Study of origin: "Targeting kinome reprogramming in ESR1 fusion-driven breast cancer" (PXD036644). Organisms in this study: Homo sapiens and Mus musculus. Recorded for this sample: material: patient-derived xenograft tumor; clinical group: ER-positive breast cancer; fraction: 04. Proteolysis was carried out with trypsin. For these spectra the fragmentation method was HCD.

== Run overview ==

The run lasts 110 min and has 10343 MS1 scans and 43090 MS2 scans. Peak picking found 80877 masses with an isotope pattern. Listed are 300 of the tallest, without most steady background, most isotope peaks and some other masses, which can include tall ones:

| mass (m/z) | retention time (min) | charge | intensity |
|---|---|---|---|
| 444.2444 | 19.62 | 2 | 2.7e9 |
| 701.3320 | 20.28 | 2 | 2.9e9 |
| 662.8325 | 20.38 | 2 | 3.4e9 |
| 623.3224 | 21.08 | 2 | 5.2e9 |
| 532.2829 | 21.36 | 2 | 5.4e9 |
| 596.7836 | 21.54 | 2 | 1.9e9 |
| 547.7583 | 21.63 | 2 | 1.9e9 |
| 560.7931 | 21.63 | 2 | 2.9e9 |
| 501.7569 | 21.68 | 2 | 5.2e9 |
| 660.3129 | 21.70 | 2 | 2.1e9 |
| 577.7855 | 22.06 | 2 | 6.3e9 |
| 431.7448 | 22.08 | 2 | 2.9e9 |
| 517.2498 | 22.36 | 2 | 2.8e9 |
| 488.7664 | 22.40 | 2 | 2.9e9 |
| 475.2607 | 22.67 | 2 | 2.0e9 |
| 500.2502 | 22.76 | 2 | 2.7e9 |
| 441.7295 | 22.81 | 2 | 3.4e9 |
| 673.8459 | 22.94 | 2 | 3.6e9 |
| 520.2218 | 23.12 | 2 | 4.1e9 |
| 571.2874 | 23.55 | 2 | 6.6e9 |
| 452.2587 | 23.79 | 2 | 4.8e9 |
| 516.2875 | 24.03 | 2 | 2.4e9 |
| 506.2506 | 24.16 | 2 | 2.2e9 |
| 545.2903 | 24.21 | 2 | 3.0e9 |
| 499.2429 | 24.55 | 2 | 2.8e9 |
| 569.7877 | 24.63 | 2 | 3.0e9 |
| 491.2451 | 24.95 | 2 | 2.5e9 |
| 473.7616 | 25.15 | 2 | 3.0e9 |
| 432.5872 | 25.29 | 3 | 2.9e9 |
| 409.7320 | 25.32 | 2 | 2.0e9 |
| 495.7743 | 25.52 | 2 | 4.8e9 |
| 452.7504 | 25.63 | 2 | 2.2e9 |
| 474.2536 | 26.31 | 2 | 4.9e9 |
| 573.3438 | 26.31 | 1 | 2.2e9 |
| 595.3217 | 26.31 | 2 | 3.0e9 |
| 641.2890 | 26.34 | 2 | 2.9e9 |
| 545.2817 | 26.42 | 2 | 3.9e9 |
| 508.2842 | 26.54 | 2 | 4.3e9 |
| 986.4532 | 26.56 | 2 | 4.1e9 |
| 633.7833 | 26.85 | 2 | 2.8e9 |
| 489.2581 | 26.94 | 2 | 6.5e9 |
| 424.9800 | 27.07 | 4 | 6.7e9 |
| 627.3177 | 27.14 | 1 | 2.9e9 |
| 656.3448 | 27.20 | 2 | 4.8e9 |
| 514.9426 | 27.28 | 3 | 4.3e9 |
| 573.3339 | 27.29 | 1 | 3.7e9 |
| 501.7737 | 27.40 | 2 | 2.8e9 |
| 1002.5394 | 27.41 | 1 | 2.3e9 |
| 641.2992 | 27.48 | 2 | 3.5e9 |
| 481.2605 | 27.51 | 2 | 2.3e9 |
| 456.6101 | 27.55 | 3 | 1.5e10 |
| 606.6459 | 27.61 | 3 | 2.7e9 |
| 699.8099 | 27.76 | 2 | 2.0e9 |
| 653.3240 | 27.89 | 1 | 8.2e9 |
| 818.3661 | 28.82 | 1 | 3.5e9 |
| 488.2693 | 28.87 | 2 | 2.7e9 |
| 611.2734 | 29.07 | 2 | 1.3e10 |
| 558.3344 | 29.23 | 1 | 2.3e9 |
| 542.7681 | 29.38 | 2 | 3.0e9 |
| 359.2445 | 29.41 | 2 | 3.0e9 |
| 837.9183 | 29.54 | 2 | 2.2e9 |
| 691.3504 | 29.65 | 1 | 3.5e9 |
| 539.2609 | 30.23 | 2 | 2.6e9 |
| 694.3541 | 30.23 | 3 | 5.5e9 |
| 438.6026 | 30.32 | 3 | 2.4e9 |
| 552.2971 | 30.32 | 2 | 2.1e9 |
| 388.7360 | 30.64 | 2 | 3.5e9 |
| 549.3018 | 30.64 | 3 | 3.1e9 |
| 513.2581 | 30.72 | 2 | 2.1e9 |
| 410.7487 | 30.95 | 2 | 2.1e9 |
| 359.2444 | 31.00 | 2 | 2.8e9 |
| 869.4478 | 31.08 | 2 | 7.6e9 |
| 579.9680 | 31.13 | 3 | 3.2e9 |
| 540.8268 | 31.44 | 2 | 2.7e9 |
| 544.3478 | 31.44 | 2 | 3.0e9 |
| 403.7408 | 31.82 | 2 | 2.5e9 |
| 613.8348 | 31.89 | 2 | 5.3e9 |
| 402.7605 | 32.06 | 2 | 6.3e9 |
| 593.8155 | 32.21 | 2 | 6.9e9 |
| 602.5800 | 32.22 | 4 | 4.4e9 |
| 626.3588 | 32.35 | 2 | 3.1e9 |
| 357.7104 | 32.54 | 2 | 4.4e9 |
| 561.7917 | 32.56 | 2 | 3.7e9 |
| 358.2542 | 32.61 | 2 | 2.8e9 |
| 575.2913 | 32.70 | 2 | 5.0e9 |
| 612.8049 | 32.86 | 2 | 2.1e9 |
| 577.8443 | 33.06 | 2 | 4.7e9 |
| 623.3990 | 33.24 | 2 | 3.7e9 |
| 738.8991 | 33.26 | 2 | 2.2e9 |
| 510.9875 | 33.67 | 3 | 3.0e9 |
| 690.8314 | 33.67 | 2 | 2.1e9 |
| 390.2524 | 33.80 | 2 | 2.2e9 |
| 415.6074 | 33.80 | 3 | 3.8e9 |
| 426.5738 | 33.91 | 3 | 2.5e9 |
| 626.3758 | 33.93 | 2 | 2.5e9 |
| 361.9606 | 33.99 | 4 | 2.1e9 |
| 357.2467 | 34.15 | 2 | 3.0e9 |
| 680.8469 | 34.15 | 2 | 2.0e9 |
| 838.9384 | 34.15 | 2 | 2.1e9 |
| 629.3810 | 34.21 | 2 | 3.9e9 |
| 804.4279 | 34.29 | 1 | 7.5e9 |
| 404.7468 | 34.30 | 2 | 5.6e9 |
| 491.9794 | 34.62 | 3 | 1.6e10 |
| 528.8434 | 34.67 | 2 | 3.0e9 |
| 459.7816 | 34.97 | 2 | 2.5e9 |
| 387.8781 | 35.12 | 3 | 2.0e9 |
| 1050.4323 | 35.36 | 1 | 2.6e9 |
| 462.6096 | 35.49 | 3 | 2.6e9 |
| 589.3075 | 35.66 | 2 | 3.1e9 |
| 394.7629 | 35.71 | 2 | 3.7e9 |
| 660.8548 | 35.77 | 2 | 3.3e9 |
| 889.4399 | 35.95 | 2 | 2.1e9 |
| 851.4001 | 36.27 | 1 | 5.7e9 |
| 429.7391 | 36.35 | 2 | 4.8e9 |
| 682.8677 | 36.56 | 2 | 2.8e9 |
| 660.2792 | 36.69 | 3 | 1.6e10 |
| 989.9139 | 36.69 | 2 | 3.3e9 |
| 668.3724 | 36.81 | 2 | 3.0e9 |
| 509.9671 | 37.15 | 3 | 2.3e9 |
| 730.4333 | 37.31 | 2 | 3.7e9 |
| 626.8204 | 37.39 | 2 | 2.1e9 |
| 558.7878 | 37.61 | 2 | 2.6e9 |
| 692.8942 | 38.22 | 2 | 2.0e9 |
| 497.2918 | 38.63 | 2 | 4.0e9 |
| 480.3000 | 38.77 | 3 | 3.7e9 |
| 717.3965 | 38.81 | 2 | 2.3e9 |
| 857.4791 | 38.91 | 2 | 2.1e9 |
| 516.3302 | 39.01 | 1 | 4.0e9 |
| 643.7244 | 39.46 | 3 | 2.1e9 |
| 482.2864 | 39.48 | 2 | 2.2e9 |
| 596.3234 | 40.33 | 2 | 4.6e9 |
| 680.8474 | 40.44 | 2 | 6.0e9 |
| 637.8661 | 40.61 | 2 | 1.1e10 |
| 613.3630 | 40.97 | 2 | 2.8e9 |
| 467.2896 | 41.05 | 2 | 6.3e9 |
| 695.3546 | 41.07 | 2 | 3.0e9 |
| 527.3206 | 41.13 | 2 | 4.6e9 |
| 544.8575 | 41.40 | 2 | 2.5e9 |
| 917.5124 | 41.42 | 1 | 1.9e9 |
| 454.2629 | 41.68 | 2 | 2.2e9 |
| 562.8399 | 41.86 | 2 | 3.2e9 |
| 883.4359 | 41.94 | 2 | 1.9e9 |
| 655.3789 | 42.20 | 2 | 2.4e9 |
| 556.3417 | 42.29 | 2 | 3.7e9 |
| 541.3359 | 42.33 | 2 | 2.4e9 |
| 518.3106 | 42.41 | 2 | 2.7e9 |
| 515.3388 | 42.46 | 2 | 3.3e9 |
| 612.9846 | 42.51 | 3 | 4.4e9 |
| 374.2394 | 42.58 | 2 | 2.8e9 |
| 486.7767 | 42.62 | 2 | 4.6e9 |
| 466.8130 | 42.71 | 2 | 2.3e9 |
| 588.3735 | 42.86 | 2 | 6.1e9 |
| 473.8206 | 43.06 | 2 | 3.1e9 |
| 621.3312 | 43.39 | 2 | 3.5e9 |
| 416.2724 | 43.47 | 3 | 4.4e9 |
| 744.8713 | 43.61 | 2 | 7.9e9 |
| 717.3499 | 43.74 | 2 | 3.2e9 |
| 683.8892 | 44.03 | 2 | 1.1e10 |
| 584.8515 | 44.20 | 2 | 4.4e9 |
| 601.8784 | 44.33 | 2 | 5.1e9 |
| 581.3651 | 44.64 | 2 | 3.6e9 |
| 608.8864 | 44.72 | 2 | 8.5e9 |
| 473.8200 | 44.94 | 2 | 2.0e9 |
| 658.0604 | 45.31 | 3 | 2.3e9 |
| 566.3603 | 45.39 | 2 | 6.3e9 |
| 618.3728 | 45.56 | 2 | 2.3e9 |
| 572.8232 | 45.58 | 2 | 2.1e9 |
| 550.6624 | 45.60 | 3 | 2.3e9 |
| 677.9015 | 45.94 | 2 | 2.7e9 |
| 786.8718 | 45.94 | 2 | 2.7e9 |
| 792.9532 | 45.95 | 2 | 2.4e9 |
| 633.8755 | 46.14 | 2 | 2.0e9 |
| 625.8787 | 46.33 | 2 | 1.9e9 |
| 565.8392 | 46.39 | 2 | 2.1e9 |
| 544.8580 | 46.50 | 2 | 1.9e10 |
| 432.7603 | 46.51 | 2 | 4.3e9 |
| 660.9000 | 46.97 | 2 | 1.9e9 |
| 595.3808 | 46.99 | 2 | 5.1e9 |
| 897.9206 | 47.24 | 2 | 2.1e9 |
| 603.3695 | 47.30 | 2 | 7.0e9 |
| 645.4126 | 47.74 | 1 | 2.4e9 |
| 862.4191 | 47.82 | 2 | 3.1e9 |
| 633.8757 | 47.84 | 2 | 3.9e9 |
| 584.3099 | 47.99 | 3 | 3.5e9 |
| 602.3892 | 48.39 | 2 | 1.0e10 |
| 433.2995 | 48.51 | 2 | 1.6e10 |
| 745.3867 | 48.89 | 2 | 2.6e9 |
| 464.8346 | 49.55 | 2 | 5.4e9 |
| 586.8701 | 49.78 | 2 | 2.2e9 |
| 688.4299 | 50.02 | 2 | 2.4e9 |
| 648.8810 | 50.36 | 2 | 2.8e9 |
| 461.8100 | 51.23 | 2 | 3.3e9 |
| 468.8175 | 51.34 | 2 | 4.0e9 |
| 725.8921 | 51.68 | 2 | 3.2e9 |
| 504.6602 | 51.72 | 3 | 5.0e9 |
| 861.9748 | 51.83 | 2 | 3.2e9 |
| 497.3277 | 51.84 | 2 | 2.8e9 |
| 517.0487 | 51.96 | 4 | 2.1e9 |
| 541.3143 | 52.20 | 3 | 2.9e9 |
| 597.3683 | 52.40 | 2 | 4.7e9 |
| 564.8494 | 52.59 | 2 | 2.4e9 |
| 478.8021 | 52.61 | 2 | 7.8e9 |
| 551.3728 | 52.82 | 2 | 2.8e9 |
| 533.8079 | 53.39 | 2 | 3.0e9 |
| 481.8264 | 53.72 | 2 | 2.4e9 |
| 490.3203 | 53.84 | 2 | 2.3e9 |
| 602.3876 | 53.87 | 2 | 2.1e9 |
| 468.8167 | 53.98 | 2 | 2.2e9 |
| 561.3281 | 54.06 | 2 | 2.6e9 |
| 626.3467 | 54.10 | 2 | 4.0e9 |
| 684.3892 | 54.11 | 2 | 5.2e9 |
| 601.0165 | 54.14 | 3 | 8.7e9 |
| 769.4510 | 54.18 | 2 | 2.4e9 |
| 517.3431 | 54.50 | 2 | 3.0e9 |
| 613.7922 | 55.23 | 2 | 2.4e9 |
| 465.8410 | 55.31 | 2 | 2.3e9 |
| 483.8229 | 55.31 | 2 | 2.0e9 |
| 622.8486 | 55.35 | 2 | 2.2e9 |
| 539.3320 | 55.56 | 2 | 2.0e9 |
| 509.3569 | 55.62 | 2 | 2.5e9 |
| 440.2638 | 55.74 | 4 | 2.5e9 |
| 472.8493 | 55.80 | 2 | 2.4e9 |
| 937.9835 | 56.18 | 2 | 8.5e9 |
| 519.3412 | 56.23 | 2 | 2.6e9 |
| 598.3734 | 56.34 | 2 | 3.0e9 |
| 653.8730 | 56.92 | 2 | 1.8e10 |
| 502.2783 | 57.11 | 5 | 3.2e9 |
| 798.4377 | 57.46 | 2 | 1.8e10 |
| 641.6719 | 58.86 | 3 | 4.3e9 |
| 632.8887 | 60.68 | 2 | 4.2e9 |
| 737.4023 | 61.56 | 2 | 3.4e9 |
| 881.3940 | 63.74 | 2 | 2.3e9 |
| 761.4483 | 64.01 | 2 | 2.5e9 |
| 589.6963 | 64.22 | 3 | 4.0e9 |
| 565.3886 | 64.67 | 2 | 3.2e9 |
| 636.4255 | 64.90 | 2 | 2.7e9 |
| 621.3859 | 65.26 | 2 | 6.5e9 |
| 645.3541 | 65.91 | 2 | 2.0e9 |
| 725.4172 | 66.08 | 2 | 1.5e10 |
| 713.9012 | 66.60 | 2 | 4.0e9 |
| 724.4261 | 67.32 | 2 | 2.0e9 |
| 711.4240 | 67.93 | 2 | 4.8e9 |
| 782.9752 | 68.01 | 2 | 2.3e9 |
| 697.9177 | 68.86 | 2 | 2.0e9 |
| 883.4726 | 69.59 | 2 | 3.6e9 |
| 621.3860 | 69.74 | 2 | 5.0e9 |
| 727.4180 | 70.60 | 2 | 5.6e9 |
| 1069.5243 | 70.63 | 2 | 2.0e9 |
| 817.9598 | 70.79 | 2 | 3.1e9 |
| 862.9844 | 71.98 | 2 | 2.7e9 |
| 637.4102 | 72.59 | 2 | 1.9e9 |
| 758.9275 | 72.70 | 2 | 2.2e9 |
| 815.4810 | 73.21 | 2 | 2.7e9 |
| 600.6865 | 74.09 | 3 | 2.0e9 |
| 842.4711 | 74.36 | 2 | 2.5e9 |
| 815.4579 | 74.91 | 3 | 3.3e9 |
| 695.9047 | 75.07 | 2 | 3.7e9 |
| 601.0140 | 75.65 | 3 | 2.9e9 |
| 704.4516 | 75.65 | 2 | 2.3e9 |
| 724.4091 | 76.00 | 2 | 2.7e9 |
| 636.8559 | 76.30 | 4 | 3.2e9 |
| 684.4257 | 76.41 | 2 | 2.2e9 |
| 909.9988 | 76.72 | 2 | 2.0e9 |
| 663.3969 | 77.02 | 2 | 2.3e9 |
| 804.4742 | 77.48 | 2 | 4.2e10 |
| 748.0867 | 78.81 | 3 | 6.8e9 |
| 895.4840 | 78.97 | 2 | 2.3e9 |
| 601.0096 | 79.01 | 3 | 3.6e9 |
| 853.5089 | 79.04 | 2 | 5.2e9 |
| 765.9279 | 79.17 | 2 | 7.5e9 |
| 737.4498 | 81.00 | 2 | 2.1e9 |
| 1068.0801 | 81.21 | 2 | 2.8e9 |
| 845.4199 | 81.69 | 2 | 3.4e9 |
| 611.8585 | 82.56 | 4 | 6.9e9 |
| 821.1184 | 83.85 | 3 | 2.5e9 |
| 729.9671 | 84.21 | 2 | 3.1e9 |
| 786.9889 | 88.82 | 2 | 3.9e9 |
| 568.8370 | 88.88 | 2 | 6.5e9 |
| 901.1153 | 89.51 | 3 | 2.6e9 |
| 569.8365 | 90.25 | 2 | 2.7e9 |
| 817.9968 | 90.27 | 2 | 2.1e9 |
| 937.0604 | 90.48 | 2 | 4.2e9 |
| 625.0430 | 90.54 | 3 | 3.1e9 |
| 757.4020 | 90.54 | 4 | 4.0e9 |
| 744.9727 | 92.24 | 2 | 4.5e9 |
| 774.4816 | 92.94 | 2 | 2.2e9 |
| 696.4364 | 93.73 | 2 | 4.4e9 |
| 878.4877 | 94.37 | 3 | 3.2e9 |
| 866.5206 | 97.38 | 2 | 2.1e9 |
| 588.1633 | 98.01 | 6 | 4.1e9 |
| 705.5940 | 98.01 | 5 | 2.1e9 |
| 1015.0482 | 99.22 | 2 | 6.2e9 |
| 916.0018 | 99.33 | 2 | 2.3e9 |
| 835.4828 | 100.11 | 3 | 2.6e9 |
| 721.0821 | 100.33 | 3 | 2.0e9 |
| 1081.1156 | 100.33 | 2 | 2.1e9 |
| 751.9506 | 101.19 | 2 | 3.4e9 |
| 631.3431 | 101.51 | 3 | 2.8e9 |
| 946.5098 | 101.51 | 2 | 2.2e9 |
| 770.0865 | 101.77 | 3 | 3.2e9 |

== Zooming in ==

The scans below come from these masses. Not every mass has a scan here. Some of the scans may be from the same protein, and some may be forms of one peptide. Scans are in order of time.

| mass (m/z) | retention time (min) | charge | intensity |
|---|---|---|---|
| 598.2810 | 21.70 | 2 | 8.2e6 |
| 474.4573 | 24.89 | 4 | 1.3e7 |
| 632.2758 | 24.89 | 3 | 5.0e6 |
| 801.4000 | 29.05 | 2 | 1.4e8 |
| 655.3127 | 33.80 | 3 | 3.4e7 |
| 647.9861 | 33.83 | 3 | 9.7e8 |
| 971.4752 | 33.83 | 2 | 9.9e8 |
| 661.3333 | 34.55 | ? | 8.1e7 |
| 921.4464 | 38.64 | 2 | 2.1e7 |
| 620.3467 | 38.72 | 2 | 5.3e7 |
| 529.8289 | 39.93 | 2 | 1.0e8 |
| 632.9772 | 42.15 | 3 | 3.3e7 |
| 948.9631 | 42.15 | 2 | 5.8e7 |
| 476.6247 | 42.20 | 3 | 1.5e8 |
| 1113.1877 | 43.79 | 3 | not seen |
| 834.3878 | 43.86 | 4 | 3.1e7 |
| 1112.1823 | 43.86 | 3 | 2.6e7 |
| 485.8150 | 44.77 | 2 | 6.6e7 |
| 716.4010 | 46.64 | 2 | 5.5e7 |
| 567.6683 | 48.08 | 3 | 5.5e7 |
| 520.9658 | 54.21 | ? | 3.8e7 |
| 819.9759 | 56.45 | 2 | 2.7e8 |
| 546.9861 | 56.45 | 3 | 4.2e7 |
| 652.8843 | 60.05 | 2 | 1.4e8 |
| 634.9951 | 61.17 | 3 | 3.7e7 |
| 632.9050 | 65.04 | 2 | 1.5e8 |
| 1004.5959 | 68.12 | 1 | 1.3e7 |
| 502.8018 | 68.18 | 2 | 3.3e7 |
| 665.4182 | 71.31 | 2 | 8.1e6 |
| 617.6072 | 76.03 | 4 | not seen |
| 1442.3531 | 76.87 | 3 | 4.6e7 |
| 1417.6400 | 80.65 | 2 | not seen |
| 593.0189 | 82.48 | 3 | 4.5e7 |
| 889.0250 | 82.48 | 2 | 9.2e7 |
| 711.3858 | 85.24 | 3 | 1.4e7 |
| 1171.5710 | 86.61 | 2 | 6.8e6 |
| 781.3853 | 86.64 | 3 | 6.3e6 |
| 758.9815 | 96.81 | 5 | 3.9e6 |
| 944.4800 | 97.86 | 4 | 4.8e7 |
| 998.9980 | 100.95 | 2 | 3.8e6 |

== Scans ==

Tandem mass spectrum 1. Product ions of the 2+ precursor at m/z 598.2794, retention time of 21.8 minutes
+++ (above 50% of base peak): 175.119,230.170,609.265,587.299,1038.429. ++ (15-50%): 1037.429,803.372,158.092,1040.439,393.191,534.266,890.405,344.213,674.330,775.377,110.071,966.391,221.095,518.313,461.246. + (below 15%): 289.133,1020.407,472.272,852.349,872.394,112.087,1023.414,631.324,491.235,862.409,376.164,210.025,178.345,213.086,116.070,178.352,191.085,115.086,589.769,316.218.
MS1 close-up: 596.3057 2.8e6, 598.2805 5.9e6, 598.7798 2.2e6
ID: (+229.16)-NQDSESMR
Confidence: firm
Ion assignments: 175.119 (y1), 230.170 (whole tag), 609.265 (y5), 587.299 (b3), 803.372 (b5), 158.092 (y1-NH3), 393.191 (y3), 890.405 (b6), 344.213 (b1), 674.330 (b4), 775.377 (a5), 289.133 (y2-NH3), 472.272 (b2), 852.349 (y7), 872.394 (b6-H2O), 112.087 (immonium R-NH3), 862.409 (a6), 376.164 (y3-NH3), 589.769 (parent-NH3 2+), 316.218 (a1)

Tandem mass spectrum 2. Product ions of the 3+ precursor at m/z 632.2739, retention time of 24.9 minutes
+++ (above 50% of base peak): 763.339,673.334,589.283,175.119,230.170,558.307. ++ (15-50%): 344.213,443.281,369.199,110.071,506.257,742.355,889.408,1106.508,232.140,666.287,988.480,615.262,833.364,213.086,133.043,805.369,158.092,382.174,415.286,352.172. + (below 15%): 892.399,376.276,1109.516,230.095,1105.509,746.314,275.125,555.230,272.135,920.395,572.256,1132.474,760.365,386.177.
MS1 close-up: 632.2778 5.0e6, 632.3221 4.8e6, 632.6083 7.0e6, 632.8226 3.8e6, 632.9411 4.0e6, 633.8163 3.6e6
ID: (+229.16)-NVDDC(+57.02)SPDPC(+57.02)HHGR
Confidence: firm
Ion assignments: 763.339 (y6), 673.334 (b4), 175.119 (y1), 230.170 (whole tag), 558.307 (b3), 344.213 (b1), 443.281 (b2), 369.199 (y3), 110.071 (immonium H), 506.257 (y4), 232.140 (y2), 666.287 (y5), 833.364 (b5), 213.086 (int(PD)), 133.043 (immonium C(cam)), 805.369 (a5), 158.092 (y1-NH3), 382.174 (y6 2+), 415.286 (a2), 352.172 (y3-NH3), 892.399 (a6), 746.314 (y6-NH3), 275.125 (int(HH)), 920.395 (b6), 1132.474 (b8)

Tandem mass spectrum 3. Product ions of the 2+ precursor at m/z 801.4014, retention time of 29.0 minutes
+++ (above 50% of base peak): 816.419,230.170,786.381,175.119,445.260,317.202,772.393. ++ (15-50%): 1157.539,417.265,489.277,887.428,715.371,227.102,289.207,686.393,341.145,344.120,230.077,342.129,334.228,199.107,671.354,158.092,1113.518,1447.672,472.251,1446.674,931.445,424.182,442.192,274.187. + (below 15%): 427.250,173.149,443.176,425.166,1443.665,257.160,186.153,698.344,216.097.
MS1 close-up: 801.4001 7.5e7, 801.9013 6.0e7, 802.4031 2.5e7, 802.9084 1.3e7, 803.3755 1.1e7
ID: (+229.16)-SQPEDTPENTVR
Confidence: firm
Ion assignments: 816.419 (y7), 230.170 (whole tag), 786.381 (b5), 175.119 (y1), 445.260 (b2), 317.202 (b1), 1157.539 (y10), 417.265 (a2), 489.277 (y4), 887.428 (b6), 715.371 (y6), 227.102 (int(PE)), 289.207 (a1), 341.145 (int(PEN)), 342.129 (int(PED)), 199.107 (int(TP)), 671.354 (b4), 158.092 (y1-NH3), 1113.518 (b8), 472.251 (y4-NH3), 931.445 (y8), 442.192 (int(TPEN)), 274.187 (y2), 427.250 (b2-H2O), 443.176 (int(PEDT)), 257.160 (y2-NH3), 698.344 (y6-NH3), 216.097 (int(NT))

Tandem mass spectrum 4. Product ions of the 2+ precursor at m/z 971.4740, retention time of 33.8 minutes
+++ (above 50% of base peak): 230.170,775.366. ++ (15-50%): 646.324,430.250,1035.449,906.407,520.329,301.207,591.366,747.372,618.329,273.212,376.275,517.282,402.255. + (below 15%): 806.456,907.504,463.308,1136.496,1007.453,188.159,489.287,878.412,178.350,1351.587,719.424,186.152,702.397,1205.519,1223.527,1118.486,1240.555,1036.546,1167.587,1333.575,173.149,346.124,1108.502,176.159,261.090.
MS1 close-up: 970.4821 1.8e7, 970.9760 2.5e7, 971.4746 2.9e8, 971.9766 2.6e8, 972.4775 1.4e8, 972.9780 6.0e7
ID: (+229.16)-AESEEMETSQAGSK(+229.16)
Confidence: firm
Ion assignments: 230.170 (whole tag), 775.366 (b5), 646.324 (b4), 430.250 (b2), 1035.449 (b7), 906.407 (b6), 520.329 (y3), 301.207 (b1), 591.366 (y4), 747.372 (a5), 618.329 (a4), 273.212 (a1), 376.275 (y1), 517.282 (b3), 402.255 (a2), 806.456 (y6), 907.504 (y7), 463.308 (y2), 1136.496 (b8), 1007.453 (a7), 489.287 (a3), 878.412 (a6), 1351.587 (b10), 719.424 (y5), 702.397 (y5-NH3), 1205.519 (b9-H2O), 1223.527 (b9), 1118.486 (b8-H2O), 1036.546 (y8), 1167.587 (y9), 1333.575 (b10-H2O), 346.124 (int(ESE)), 1108.502 (a8), 261.090 (int(EM))

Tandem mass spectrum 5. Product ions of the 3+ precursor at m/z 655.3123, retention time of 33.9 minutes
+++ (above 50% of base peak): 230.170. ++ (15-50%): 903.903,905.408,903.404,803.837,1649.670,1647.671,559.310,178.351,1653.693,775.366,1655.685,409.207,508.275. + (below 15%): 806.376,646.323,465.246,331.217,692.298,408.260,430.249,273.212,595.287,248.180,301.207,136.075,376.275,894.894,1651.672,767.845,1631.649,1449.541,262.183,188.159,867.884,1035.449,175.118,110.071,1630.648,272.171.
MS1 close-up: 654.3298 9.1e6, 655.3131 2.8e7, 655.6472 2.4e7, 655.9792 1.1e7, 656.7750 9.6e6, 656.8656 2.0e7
ID: unknown

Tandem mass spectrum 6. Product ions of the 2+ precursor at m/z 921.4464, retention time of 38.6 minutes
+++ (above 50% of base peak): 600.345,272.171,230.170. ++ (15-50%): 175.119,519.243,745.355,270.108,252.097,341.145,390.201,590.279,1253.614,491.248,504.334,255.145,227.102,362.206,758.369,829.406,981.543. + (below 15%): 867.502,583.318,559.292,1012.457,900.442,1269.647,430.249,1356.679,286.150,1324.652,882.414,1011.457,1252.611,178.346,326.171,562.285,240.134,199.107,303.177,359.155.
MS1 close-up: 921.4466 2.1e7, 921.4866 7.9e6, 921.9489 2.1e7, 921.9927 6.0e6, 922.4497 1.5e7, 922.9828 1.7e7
ID: (+229.16)-C(+57.02)EAPAAAPEVSEEPR
Confidence: firm
Ion assignments: 272.171 (y2), 230.170 (whole tag), 175.119 (y1), 519.243 (b2), 390.201 (b1), 590.279 (b3), 491.248 (a2), 255.145 (y2-NH3), 362.206 (a1), 758.369 (b5), 829.406 (b6), 900.442 (b7), 1252.611 (y12), 326.171 (int(PEV)), 562.285 (a3), 240.134 (int(APA))

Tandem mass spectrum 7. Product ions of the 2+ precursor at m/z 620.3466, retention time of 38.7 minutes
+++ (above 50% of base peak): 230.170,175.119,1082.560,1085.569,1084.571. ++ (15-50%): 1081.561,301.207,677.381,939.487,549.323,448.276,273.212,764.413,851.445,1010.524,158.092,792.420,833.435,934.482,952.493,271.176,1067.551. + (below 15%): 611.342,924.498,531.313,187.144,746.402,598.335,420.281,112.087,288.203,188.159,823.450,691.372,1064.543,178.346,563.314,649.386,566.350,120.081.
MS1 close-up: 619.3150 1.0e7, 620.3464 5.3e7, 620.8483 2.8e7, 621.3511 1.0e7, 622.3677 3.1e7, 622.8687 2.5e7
ID: (+229.16)-AFTQSSTLR
Confidence: firm
Ion assignments: 230.170 (whole tag), 175.119 (y1), 301.207 (b1), 677.381 (b4), 939.487 (y8), 549.323 (b3), 448.276 (b2), 273.212 (a1), 764.413 (b5), 851.445 (b6), 158.092 (y1-NH3), 792.420 (y7), 833.435 (b6-H2O), 934.482 (b7-H2O), 952.493 (b7), 271.176 (y2-NH3), 611.342 (parent-H2O 2+), 924.498 (a7), 531.313 (b3-H2O), 746.402 (b5-H2O), 420.281 (a2), 112.087 (immonium R-NH3), 288.203 (y2), 823.450 (a6), 691.372 (y6), 563.314 (y5), 649.386 (a4), 120.081 (immonium F)

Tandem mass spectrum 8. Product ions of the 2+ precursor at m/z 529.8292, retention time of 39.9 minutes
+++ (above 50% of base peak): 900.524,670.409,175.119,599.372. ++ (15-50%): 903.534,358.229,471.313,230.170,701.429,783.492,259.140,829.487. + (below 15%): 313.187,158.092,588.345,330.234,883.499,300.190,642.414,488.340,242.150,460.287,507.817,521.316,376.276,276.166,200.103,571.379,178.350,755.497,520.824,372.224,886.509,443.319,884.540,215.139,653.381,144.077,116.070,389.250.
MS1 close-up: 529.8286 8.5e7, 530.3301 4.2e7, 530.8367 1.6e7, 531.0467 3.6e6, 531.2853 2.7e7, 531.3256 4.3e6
ID: (+229.16)-QLQALTR
Confidence: firm
Ion assignments: 670.409 (b4), 175.119 (y1), 599.372 (b3), 358.229 (b1), 471.313 (b2), 230.170 (whole tag), 701.429 (y6), 783.492 (b5), 259.140 (y2-NH3), 313.187 (int(LQA)), 158.092 (y1-NH3), 588.345 (y5), 330.234 (a1), 642.414 (a4), 242.150 (int(LQ)), 460.287 (y4), 521.316 (parent-NH3 2+), 276.166 (y2), 200.103 (int(QA)), 571.379 (a3), 755.497 (a5), 520.824 (parent-H2O 2+), 372.224 (y3-NH3), 443.319 (a2), 884.540 (b6), 215.139 (int(LT)), 653.381 (b4-NH3), 389.250 (y3)

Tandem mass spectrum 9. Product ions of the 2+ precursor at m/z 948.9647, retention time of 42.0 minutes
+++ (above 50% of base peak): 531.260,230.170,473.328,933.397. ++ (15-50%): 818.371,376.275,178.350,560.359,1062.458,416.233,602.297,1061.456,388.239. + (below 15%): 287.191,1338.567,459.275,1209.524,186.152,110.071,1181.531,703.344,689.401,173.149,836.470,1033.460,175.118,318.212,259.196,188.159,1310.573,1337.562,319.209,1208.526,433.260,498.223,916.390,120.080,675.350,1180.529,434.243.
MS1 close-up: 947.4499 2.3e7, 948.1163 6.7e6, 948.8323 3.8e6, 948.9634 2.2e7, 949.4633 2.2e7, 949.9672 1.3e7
ID: (+229.16)-GEDATDDQFESPK(+229.16)
Confidence: firm
Ion assignments: 531.260 (b3), 230.170 (whole tag), 473.328 (y2), 933.397 (b7), 818.371 (b6), 376.275 (y1), 560.359 (y3), 1062.458 (b8 iso1), 416.233 (b2), 602.297 (b4), 1061.456 (b8), 388.239 (a2), 287.191 (b1), 703.344 (b5), 689.401 (y4), 836.470 (y5), 1033.460 (a8), 259.196 (a1), 1337.562 (b10), 1208.526 (b9), 120.080 (immonium F), 675.350 (a5), 1180.529 (a9)

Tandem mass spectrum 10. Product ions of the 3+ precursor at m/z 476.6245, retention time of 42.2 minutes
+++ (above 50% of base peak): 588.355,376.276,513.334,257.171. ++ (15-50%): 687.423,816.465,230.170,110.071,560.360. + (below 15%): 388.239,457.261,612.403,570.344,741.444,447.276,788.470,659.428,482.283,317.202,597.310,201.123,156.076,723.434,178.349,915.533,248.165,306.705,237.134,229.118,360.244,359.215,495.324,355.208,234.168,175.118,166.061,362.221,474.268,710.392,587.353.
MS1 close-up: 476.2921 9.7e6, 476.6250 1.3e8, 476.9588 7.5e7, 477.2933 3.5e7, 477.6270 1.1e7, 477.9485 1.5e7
ID: (+229.16)-SASLVEVHK(+229.16)
Confidence: firm
Ion assignments: 588.355 (b4), 376.276 (y1), 513.334 (y2), 257.171 (y2 2+), 687.423 (b5), 816.465 (b6), 230.170 (whole tag), 110.071 (immonium H), 560.360 (a4), 388.239 (b2), 457.261 (b3-H2O), 612.403 (y3), 570.344 (b4-H2O), 741.444 (y4), 447.276 (a3), 788.470 (a6), 659.428 (a5), 317.202 (b1), 201.123 (int(SL)), 723.434 (y4-H2O), 915.533 (b7), 306.705 (y3 2+), 237.134 (int(VH)), 229.118 (int(VE)), 360.244 (a2), 495.324 (y2-H2O), 362.221 (y4-H2O 2+)

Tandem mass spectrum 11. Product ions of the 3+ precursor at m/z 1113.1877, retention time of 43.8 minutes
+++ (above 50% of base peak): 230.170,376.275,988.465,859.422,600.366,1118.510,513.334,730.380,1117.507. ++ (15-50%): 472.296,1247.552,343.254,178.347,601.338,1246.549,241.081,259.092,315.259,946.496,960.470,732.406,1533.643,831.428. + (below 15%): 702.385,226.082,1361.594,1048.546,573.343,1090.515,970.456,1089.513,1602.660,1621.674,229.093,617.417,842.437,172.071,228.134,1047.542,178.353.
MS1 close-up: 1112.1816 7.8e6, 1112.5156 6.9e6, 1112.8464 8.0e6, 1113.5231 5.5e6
ID: (+229.16)-IEEEEEEENGDSVVQNNNTSQMSHK(+229.16) picked at isotope +3
Confidence: tentative
Also possible: (+229.16)-IEEEEEEEN(+0.98)GDSVVQNNNTSQMSHK(+229.16) picked at isotope +2, tentative
The extra dalton could be deamidation or an isotope peak.
Ion assignments, taking the likeliest candidate: 230.170 (whole tag), 376.275 (y1), 988.465 (b6), 859.422 (b5), 600.366 (y3), 1118.510 (b7 iso1), 513.334 (y2), 730.380 (b4), 1117.507 (b7), 472.296 (b2), 1247.552 (b8 iso1), 343.254 (b1), 601.338 (b3), 1246.549 (b8), 241.081 (int(EE-H2O)), 259.092 (int(EE)), 315.259 (a1), 946.496 (y6), 960.470 (a6), 831.428 (a5), 702.385 (a4), 1048.546 (y7 iso1), 573.343 (a3), 1090.515 (a7 iso1), 970.456 (b6-H2O), 1089.513 (a7), 229.093 (int(NN)), 842.437 (y5-NH3), 172.071 (int(NG)), 228.134 (int(VQ)), 1047.542 (y7)

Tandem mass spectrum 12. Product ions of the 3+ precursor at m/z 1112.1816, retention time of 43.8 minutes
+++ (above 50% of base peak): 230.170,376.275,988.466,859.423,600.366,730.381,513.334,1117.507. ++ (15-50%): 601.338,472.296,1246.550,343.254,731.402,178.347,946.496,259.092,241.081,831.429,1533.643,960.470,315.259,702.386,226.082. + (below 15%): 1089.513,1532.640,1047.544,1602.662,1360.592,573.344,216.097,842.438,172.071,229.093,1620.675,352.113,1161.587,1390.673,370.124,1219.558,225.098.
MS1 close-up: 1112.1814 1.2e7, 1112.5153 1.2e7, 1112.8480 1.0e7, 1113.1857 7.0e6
ID: (+229.16)-IEEEEEEENGDSVVQNNNTSQMSHK(+229.16)
Confidence: firm
Ion assignments: 230.170 (whole tag), 376.275 (y1), 988.466 (b6), 859.423 (b5), 600.366 (y3), 730.381 (b4), 513.334 (y2), 1117.507 (b7), 601.338 (b3), 472.296 (b2), 1246.550 (b8), 343.254 (b1), 731.402 (y4), 946.496 (y6), 259.092 (int(EE)), 241.081 (int(EE-H2O)), 831.429 (a5), 1533.643 (b11 iso1), 960.470 (a6), 315.259 (a1), 702.386 (a4), 1089.513 (a7), 1532.640 (b11), 1047.544 (y7), 1360.592 (b9), 573.344 (a3), 216.097 (int(NT)), 842.438 (y5-NH3), 172.071 (int(NG)), 229.093 (int(NN)), 1161.587 (y8), 225.098 (int(SH))

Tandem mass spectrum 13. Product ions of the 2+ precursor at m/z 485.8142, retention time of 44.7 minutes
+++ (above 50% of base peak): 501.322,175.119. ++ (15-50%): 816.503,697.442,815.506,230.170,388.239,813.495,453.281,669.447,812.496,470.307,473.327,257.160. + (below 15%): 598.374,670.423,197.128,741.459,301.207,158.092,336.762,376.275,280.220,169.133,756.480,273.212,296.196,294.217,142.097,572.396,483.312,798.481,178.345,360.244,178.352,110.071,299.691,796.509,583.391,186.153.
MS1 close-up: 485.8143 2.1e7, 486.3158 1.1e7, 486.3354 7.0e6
ID: (+229.16)-ASLPVVR
Confidence: firm
Ion assignments: 501.322 (b3), 175.119 (y1), 697.442 (b5), 230.170 (whole tag), 388.239 (b2), 453.281 (y4-NH3), 669.447 (a5), 470.307 (y4), 473.327 (a3), 257.160 (y2-NH3), 598.374 (b4), 670.423 (y6), 197.128 (int(PV)), 301.207 (b1), 158.092 (y1-NH3), 169.133 (int(PV-CO)), 273.212 (a1), 296.196 (int(PVV)), 483.312 (b3-H2O), 360.244 (a2), 796.509 (b6), 583.391 (y5)

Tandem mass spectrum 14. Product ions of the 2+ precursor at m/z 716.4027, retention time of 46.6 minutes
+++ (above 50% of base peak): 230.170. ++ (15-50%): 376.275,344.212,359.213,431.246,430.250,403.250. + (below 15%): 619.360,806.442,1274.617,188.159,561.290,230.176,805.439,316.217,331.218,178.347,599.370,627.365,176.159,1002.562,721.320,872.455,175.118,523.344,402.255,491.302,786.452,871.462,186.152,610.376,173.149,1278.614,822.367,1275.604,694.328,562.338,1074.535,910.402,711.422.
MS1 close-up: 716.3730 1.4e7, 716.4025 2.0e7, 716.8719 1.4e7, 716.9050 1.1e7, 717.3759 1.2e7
ID: (+229.16)-NSPVWGADK(+229.16)
Confidence: firm
Ion assignments: 230.170 (whole tag), 376.275 (y1), 344.212 (b1), 431.246 (b2), 403.250 (a2), 619.360 (y4), 805.439 (y5), 316.217 (a1), 599.370 (a4), 627.365 (b4), 491.302 (y2), 562.338 (y3)

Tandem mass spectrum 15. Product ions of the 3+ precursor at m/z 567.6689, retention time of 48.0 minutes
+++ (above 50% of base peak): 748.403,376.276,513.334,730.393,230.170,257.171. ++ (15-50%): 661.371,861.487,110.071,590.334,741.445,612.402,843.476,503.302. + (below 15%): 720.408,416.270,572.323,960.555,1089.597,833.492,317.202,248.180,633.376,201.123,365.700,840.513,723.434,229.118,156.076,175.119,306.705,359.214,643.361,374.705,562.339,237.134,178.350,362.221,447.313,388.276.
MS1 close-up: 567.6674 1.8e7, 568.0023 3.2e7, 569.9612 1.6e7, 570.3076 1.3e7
Against scan 10, this peptide measures about 273.13 Da heavier. Shared peaks include that scan's b1, y1, y2, y2 2+, y3, y3 2+ and y4. Shifted by that mass: scan 10's b2 to 661.371 (b5 here), b4 to 861.487 (b7 here), b5 to 960.555 (b8 here), b6 to 1089.597 (b9 here).
ID: (+229.16)-SVSSASLVEVHK(+229.16)
Confidence: firm
Ion assignments: 748.403 (b6), 376.276 (y1), 513.334 (y2), 730.393 (b6-H2O), 230.170 (whole tag), 257.171 (y2 2+), 661.371 (b5), 861.487 (b7), 110.071 (immonium H), 590.334 (b4), 741.445 (y4), 612.402 (y3), 843.476 (b7-H2O), 503.302 (b3), 720.408 (a6), 416.270 (b2), 572.323 (b4-H2O), 960.555 (b8), 1089.597 (b9), 833.492 (a7), 317.202 (b1), 633.376 (a5), 201.123 (int(SL)), 840.513 (y5), 723.434 (y4-H2O), 229.118 (int(VE)), 306.705 (y3 2+), 562.339 (a4), 237.134 (int(VH)), 362.221 (y4-H2O 2+), 388.276 (a2)

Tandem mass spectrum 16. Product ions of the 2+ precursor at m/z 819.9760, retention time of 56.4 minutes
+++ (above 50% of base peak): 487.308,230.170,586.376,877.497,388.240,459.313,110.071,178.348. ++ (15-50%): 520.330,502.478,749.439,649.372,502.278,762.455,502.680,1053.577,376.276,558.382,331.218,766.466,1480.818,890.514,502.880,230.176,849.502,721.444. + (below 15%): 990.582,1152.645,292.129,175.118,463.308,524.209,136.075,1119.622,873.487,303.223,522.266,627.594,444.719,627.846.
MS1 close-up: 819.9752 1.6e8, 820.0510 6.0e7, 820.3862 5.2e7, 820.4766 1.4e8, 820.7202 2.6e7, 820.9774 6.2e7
ID: (+229.16)-TGVVYQIEGSK(+229.16)
Confidence: firm
Ion assignments: 487.308 (b3), 230.170 (whole tag), 586.376 (b4), 877.497 (b6), 388.240 (b2), 459.313 (a3), 520.330 (y3), 749.439 (b5), 649.372 (y4), 762.455 (y5), 1053.577 (y7), 376.276 (y1), 558.382 (a4), 331.218 (b1), 890.514 (y6), 849.502 (a6), 721.444 (a5), 990.582 (b7), 1152.645 (y8), 292.129 (int(YQ)), 463.308 (y2), 136.075 (immonium Y), 1119.622 (b8), 873.487 (y6-NH3), 303.223 (a1)

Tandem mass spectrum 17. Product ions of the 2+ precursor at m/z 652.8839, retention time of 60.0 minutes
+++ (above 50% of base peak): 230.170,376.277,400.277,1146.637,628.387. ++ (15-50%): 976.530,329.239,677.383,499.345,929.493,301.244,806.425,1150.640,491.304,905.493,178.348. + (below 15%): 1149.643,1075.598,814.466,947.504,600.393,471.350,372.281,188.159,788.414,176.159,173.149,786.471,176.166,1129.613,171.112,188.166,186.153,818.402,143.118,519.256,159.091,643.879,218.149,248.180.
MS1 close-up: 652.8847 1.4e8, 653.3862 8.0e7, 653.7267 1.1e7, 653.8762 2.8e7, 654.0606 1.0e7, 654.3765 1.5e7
ID: (+229.16)-VAVEWDK(+229.16)
Confidence: firm
Ion assignments: 230.170 (whole tag), 376.277 (y1), 400.277 (b2), 628.387 (b4), 976.530 (y6), 329.239 (b1), 677.383 (y3), 499.345 (b3), 929.493 (b6), 301.244 (a1), 806.425 (y4), 491.304 (y2), 905.493 (y5), 814.466 (b5), 600.393 (a4), 471.350 (a3), 372.281 (a2), 788.414 (y4-H2O), 786.471 (a5), 171.112 (int(AV)), 143.118 (int(AV-CO)), 159.091 (immonium W), 643.879 (parent-H2O 2+)

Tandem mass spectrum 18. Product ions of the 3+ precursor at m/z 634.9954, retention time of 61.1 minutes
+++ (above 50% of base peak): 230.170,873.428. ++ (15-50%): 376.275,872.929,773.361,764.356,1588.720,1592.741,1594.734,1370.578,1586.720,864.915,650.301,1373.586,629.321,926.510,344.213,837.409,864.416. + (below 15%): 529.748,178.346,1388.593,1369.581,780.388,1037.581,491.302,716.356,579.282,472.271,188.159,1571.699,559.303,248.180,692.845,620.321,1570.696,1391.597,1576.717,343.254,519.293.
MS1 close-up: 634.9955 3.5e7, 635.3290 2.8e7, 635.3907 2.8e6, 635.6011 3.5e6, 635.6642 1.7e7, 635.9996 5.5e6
ID: (+229.16)-NQSFC(+57.02)PTVNLDK(+229.16), carrying a sodium ion in place of a proton (+21.982 Da) at an undetermined site
Confidence: tentative
Ion assignments: 230.170 (whole tag), 376.275 (y1), 629.321 (parent-NH3 3+), 344.213 (b1), 780.388 (y11 2+), 1037.581 (y7), 716.356 (y10 2+), 472.271 (b2), 559.303 (b3), 519.293 (y7 2+)

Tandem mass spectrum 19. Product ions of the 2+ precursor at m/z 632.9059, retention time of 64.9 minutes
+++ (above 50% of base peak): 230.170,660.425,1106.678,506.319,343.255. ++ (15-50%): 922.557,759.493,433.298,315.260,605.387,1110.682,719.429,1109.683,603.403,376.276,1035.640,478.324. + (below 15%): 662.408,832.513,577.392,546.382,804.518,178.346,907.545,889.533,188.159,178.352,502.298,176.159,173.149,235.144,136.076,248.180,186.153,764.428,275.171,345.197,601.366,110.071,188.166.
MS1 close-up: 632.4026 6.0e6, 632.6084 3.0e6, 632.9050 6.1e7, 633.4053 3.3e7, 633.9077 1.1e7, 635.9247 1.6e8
ID: (+229.16)-LYVGGLGK(+229.16)
Confidence: firm
Ion assignments: 230.170 (whole tag), 660.425 (y5), 506.319 (b2), 343.255 (b1), 922.557 (y7), 759.493 (y6), 433.298 (y2), 315.260 (a1), 605.387 (b3), 719.429 (b5), 603.403 (y4), 376.276 (y1), 478.324 (a2), 662.408 (b4), 832.513 (b6), 577.392 (a3), 546.382 (y3), 804.518 (a6), 889.533 (b7), 136.076 (immonium Y)

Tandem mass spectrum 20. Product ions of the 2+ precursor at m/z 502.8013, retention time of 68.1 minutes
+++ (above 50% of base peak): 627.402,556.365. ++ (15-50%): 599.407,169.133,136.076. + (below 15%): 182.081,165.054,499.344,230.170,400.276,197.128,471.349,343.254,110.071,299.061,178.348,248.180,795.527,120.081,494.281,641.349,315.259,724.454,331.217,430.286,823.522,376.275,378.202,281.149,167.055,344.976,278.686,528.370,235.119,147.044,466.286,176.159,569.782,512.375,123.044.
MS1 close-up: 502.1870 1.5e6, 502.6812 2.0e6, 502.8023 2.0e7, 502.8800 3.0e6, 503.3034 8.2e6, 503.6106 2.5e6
ID: (+229.16)-IGVGAPVY
Confidence: firm
Ion assignments: 627.402 (b5), 556.365 (b4), 599.407 (a5), 169.133 (int(PV-CO)), 136.076 (immonium Y), 182.081 (y1), 499.344 (b3), 230.170 (whole tag), 400.276 (b2), 197.128 (int(PV)), 471.349 (a3), 343.254 (b1), 795.527 (a7), 315.259 (a1), 724.454 (b6), 823.522 (b7), 378.202 (y3), 281.149 (y2), 528.370 (a4)

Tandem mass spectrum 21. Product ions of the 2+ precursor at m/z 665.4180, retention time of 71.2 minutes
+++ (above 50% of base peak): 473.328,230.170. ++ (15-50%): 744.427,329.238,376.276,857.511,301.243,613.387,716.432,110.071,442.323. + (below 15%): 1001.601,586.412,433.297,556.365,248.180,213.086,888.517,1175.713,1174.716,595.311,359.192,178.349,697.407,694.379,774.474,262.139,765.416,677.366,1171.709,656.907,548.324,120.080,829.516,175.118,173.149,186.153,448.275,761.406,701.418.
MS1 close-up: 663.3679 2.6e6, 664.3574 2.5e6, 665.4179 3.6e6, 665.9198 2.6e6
ID: (+229.16)-VLNGMLPK(+229.16)
Confidence: firm
Ion assignments: 473.328 (y2), 230.170 (whole tag), 744.427 (b5), 329.238 (b1), 376.276 (y1), 857.511 (b6), 301.243 (a1), 613.387 (b4), 716.432 (a5), 442.323 (b2), 1001.601 (y7), 586.412 (y3), 556.365 (b3), 888.517 (y6), 774.474 (y5), 656.907 (parent-NH3 2+), 829.516 (a6)

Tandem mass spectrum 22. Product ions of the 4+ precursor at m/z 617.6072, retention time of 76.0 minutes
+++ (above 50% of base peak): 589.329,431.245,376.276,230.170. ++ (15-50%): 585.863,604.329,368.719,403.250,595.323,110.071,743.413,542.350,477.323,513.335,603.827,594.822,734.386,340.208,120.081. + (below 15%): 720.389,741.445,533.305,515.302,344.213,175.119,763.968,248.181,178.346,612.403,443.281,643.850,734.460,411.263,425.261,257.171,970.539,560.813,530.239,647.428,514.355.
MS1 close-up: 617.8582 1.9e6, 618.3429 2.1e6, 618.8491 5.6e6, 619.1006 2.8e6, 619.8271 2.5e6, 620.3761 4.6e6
Relative to scan 15, the neutral mass is about 766.41 Da heavier. Shared peaks include scan 15's y1, y2, y2 2+, y3 and y4.
ID: (+229.16)-VNVHGIFSVSSASLVEVHK(+229.16)
Confidence: firm
Ion assignments: 376.276 (y1), 230.170 (whole tag), 368.719 (b5 2+), 110.071 (immonium H), 542.350 (b3), 513.335 (y2), 340.208 (b4 2+), 120.081 (immonium F), 741.445 (y4), 533.305 (b8-H2O 2+), 612.403 (y3), 443.281 (b2), 425.261 (b6 2+), 257.171 (y2 2+), 514.355 (a3)

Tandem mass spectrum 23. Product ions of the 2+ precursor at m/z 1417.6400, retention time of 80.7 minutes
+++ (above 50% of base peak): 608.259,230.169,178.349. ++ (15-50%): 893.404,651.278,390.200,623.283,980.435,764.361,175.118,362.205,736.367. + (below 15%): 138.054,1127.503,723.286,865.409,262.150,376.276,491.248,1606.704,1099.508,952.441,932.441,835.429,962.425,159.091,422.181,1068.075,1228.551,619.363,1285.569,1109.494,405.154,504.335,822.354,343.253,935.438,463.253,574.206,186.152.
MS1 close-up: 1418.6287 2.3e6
ID: (+229.16)-C(+57.02)TC(+57.02)LESFTGPQC(+57.02)QTLVDWC(+57.02)SR
Confidence: good
Ion assignments: 608.259 (y4), 230.169 (whole tag), 893.404 (b5), 651.278 (b3), 390.200 (b1), 623.283 (a3), 980.435 (b6), 764.361 (b4), 175.118 (y1), 362.205 (a1), 736.367 (a4), 1127.503 (b7), 723.286 (y5), 865.409 (a5), 262.150 (y2), 491.248 (b2), 1606.704 (y13), 1099.508 (a7), 952.441 (a6), 962.425 (b6-H2O), 159.091 (immonium W), 422.181 (y3), 1228.551 (b8), 1285.569 (b9), 1109.494 (b7-H2O), 405.154 (y3-NH3), 822.354 (y6), 935.438 (y7), 463.253 (a2)

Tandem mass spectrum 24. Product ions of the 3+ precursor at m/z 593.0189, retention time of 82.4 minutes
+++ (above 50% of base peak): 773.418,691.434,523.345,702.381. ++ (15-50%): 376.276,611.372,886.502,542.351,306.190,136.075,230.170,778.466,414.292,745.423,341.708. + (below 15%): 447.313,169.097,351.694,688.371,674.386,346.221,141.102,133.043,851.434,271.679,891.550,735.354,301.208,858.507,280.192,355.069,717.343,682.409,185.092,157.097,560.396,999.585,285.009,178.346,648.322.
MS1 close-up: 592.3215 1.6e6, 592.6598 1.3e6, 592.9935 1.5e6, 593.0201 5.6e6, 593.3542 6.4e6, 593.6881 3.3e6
ID: (+229.16)-ALQC(+57.02)AILSPAFK(+229.16)
Confidence: firm
Ion assignments: 773.418 (b5), 691.434 (y4), 523.345 (y2), 702.381 (b4), 376.276 (y1), 886.502 (b6), 542.351 (b3), 230.170 (whole tag), 778.466 (y5), 414.292 (b2), 745.423 (a5), 169.097 (int(PA)), 674.386 (a4), 346.221 (y4 2+), 141.102 (int(PA-CO)), 133.043 (immonium C(cam)), 891.550 (y6), 301.208 (b1), 858.507 (a6), 185.092 (int(SP)), 157.097 (int(SP-CO)), 999.585 (b7)

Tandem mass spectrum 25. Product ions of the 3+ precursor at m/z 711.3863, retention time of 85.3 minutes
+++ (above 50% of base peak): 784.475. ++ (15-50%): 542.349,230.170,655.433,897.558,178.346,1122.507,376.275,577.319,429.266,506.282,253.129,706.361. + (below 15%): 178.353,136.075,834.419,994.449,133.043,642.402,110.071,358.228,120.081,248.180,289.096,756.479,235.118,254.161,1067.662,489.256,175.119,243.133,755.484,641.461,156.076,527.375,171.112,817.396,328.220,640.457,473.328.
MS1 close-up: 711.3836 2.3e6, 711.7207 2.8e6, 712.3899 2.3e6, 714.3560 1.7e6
ID: (+229.16)-QALLELLGAC(+57.02)QEAPRPH
Confidence: firm
Ion assignments: 784.475 (b5), 542.349 (b3), 230.170 (whole tag), 655.433 (b4), 897.558 (b6), 1122.507 (y10), 577.319 (y5), 429.266 (b2), 506.282 (y4), 253.129 (y2), 706.361 (y6), 834.419 (y7), 994.449 (y8), 133.043 (immonium C(cam)), 110.071 (immonium H), 358.228 (b1), 289.096 (int(C(+57.02)Q)), 756.479 (a5), 235.118 (y2-H2O), 254.161 (int(PR)), 1067.662 (b8), 489.256 (y4-NH3), 243.133 (int(LE)), 156.076 (y1), 171.112 (int(LG)), 817.396 (y7-NH3)

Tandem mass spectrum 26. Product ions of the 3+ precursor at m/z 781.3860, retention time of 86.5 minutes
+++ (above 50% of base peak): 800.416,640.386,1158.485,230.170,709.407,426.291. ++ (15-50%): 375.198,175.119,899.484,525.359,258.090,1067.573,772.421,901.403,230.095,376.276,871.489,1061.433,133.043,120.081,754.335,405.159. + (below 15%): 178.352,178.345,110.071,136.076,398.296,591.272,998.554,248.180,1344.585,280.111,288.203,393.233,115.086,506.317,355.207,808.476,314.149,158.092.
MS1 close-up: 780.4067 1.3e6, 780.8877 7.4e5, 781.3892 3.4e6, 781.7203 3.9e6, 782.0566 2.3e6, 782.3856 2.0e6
ID: (+229.16)-PVVDC(+57.02)VVSVPC(+57.02)FYTDAER
Confidence: firm
Ion assignments: 800.416 (b5), 640.386 (b4), 1158.485 (y9), 230.170 (whole tag), 426.291 (b2), 375.198 (y3), 175.119 (y1), 899.484 (b6), 525.359 (b3), 258.090 (int(PC(+57.02))), 1067.573 (b8-H2O), 772.421 (a5), 901.403 (y7), 230.095 (int(PC(+57.02)-CO)), 871.489 (a6), 1061.433 (y8), 133.043 (immonium C(cam)), 120.081 (immonium F), 754.335 (y6), 405.159 (int(PC(+57.02)F)), 136.076 (immonium Y), 398.296 (a2), 591.272 (y5), 998.554 (b7), 1344.585 (y11), 158.092 (y1-NH3)

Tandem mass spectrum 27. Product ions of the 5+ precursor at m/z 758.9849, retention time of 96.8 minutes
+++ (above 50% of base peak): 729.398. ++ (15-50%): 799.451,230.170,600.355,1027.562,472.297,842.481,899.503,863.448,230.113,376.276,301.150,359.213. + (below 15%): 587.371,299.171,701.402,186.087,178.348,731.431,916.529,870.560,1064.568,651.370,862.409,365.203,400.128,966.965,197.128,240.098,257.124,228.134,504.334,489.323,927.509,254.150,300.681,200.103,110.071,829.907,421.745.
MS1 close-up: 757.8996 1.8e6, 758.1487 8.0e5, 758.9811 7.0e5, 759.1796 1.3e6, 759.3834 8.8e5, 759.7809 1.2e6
ID: (+229.16)-EIQELGQLTQAVQQC(+57.02)IEAAGHEHQPDM(+15.99)QK(+229.16)
Confidence: good
Ion assignments: 729.398 (b4), 799.451 (y5-CH4SO), 230.170 (whole tag), 600.355 (b3), 1027.562 (b7), 472.297 (b2), 842.481 (b5), 899.503 (b6), 863.448 (y5), 230.113 (int(TQ)), 376.276 (y1), 301.150 (int(TQA)), 359.213 (b1), 587.371 (y3-CH4SO), 299.171 (int(LGQ)), 701.402 (a4), 186.087 (int(GQ)), 1064.568 (y7-CH4SO), 651.370 (y3), 257.124 (int(QQ)), 228.134 (int(VQ)), 504.334 (y2), 927.509 (y6-CH4SO), 200.103 (int(QA)), 110.071 (immonium H)

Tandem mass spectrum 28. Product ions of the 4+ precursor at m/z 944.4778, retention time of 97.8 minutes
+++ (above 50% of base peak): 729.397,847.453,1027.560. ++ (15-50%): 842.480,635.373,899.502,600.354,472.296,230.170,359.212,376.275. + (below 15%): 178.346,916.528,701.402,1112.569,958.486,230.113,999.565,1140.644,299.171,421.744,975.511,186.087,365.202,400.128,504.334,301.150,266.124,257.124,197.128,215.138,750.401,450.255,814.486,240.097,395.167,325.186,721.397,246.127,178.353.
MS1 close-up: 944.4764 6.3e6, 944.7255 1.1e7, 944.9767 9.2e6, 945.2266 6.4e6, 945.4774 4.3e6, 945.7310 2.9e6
Against scan 27, the neutral mass is about 16.01 Da lighter. The peaks in common include scan 27's b2, b3, b4, b5, b6, b7, y1 and y2. Shifted by that mass: scan 27's y3 to 635.373, y5 to 847.453.
ID: (+229.16)-EIQELGQLTQAVQQC(+57.02)IEAAGHEHQPDMQK(+229.16)
Confidence: firm
Ion assignments: 729.397 (b4), 847.453 (y5), 1027.560 (b7), 842.480 (b5), 635.373 (y3), 899.502 (b6), 600.354 (b3), 472.296 (b2), 230.170 (whole tag), 359.212 (b1), 376.275 (y1), 701.402 (a4), 1112.569 (y7), 958.486 (y6-NH3), 230.113 (int(TQ)), 999.565 (a7), 1140.644 (b8), 299.171 (int(LGQ)), 975.511 (y6), 186.087 (int(GQ)), 504.334 (y2), 301.150 (int(TQA)), 266.124 (int(HQ)), 257.124 (int(QQ)), 197.128 (int(LT-H2O)), 215.138 (int(LT)), 750.401 (y4), 814.486 (a5), 395.167 (int(EHQ))

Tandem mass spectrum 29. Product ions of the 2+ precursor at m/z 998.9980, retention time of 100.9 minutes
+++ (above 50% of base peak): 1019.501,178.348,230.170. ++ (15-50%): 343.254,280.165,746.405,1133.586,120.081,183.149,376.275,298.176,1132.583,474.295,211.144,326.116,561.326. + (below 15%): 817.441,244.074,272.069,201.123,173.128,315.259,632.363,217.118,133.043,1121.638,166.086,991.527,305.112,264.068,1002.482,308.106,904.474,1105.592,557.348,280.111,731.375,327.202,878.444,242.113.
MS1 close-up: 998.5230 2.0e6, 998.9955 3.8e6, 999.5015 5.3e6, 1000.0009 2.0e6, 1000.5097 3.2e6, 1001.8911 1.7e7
ID: (+229.16)-LMSANASDLPLSIEC(+57.02)F
Confidence: firm
Ion assignments: 1019.501 (b8), 230.170 (whole tag), 343.254 (b1), 280.165 (int(PLS-H2O)), 746.405 (b5), 1133.586 (b9 iso1), 120.081 (immonium F), 183.149 (int(LP-CO)), 298.176 (int(PLS)), 1132.583 (b9), 474.295 (b2), 211.144 (int(LP)), 326.116 (y2), 561.326 (b3), 817.441 (b6), 201.123 (int(LS)), 173.128 (int(LS-CO)), 315.259 (a1), 632.363 (b4), 133.043 (immonium C(cam)), 166.086 (y1), 1002.482 (b8-NH3), 308.106 (y2-H2O), 904.474 (b7)

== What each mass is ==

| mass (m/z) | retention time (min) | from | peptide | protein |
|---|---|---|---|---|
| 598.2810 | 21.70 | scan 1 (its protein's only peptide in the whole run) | (+229.16)-NQDSESMR | Pcf11 (rests on one peptide) |
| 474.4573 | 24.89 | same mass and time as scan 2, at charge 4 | (+229.16)-NVDDC(+57.02)SPDPC(+57.02)HHGR | NOTCH3 |
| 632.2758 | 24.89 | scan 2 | (+229.16)-NVDDC(+57.02)SPDPC(+57.02)HHGR | NOTCH3 |
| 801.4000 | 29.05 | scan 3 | (+229.16)-SQPEDTPENTVR | KIAA1217 |
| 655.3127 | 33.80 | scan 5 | unlabelled | - |
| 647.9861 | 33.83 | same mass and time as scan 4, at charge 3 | (+229.16)-AESEEMETSQAGSK(+229.16) | HSPA4 |
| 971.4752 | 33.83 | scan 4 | (+229.16)-AESEEMETSQAGSK(+229.16) | HSPA4 |
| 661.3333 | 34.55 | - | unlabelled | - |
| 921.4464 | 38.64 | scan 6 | (+229.16)-C(+57.02)EAPAAAPEVSEEPR | NOTCH3 |
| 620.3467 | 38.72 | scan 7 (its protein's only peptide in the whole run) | (+229.16)-AFTQSSTLR | ZNF574 (rests on one peptide) |
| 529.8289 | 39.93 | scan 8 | (+229.16)-QLQALTR | Ecm1 |
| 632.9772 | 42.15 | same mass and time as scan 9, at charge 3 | (+229.16)-GEDATDDQFESPK(+229.16) | KIAA1217 |
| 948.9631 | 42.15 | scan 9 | (+229.16)-GEDATDDQFESPK(+229.16) | KIAA1217 |
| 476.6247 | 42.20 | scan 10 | (+229.16)-SASLVEVHK(+229.16) | HSPA4 |
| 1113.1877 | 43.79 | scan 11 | (+229.16)-IEEEEEEENGDSVVQNNNTSQMSHK(+229.16) picked at isotope +3 (uncertain) | KIAA1217 |
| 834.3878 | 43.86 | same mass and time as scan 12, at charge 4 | (+229.16)-IEEEEEEENGDSVVQNNNTSQMSHK(+229.16) | KIAA1217 |
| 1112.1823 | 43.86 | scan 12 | (+229.16)-IEEEEEEENGDSVVQNNNTSQMSHK(+229.16) | KIAA1217 |
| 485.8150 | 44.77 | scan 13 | (+229.16)-ASLPVVR | KIAA1217 (or a close relative) |
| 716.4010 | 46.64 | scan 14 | (+229.16)-NSPVWGADK(+229.16) | MACROH2A1 |
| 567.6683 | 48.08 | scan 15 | (+229.16)-SVSSASLVEVHK(+229.16) | HSPA4 |
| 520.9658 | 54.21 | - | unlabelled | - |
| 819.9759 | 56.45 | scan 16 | (+229.16)-TGVVYQIEGSK(+229.16) | CANT1 |
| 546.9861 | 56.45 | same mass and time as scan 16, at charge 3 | (+229.16)-TGVVYQIEGSK(+229.16) | CANT1 |
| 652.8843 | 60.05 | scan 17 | (+229.16)-VAVEWDK(+229.16) | CANT1 |
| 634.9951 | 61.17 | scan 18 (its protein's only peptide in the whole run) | (+229.16)-NQSFC(+57.02)PTVNLDK(+229.16) and a sodium ion in place of a proton (+21.982 Da), position not fixed by the fragments (only a guess) | Rpl27a, if the peptide is right (rests on one peptide) |
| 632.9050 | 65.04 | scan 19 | (+229.16)-LYVGGLGK(+229.16) | CANT1 |
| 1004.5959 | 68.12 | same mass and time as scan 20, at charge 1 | (+229.16)-IGVGAPVY | MACROH2A1 |
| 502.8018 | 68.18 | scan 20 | (+229.16)-IGVGAPVY | MACROH2A1 |
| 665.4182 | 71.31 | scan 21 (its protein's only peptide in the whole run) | (+229.16)-VLNGMLPK(+229.16) | CYB5R4 (rests on one peptide) |
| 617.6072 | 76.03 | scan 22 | (+229.16)-VNVHGIFSVSSASLVEVHK(+229.16) | HSPA4 |
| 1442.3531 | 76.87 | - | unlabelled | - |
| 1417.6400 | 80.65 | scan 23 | (+229.16)-C(+57.02)TC(+57.02)LESFTGPQC(+57.02)QTLVDWC(+57.02)SR | NOTCH3 |
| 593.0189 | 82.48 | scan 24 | (+229.16)-ALQC(+57.02)AILSPAFK(+229.16) | HSPA4 (or a close relative) |
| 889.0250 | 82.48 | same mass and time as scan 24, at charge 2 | (+229.16)-ALQC(+57.02)AILSPAFK(+229.16) | HSPA4 (or a close relative) |
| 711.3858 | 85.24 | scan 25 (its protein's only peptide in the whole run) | (+229.16)-QALLELLGAC(+57.02)QEAPRPH | CMPK2 (rests on one peptide) |
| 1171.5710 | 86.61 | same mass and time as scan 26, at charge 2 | (+229.16)-PVVDC(+57.02)VVSVPC(+57.02)FYTDAER | HSPA4 |
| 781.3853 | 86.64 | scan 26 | (+229.16)-PVVDC(+57.02)VVSVPC(+57.02)FYTDAER | HSPA4 |
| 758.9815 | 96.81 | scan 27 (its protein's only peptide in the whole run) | (+229.16)-EIQELGQLTQAVQQC(+57.02)IEAAGHEHQPDM(+15.99)QK(+229.16) | VPS16 (rests on one peptide) |
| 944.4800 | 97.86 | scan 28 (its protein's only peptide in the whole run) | (+229.16)-EIQELGQLTQAVQQC(+57.02)IEAAGHEHQPDMQK(+229.16) | VPS16 (rests on one peptide) |
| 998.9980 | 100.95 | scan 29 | (+229.16)-LMSANASDLPLSIEC(+57.02)F | HSPA4 |

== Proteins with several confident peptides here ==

- Scans 2, 6 and 23: 3 peptides of Neurogenic locus notch homolog protein 3 (NOTCH3, Q9UM47, Homo sapiens). These scans cover residues 545-558, 986-1006 and 1372-1386 of its 2321 residues.
- Scans 3, 9, 11, 12 and 13: 4 peptides of Sickle tail protein homolog (KIAA1217, Q5T5P2, Homo sapiens). These scans cover residues 168-174, 1480-1504, 1558-1570 and 1628-1639 of its 1943 residues. 1 of the peptides could also come from a close relative.
- Scans 4, 10, 15, 22, 24, 26 and 29: 7 peptides of Heat shock 70 kDa protein 4 (HSPA4, P34932, Homo sapiens). These scans cover residues 136-153, 276-291, 377-388, 484-502 and 544-557 of its 840 residues. 1 of the peptides could also come from a close relative.
- Scans 14 and 20: 2 peptides of Core histone macro-H2A.1 (MACROH2A1, O75367, Homo sapiens). These scans cover residues 41-48 and 274-282 of its 369 residues.
- Scans 16, 17 and 19: 3 peptides of Soluble calcium-activated nucleotidase 1 (CANT1, Q8WVQ1, Homo sapiens). These scans cover residues 143-149, 184-194 and 224-231 of its 401 residues.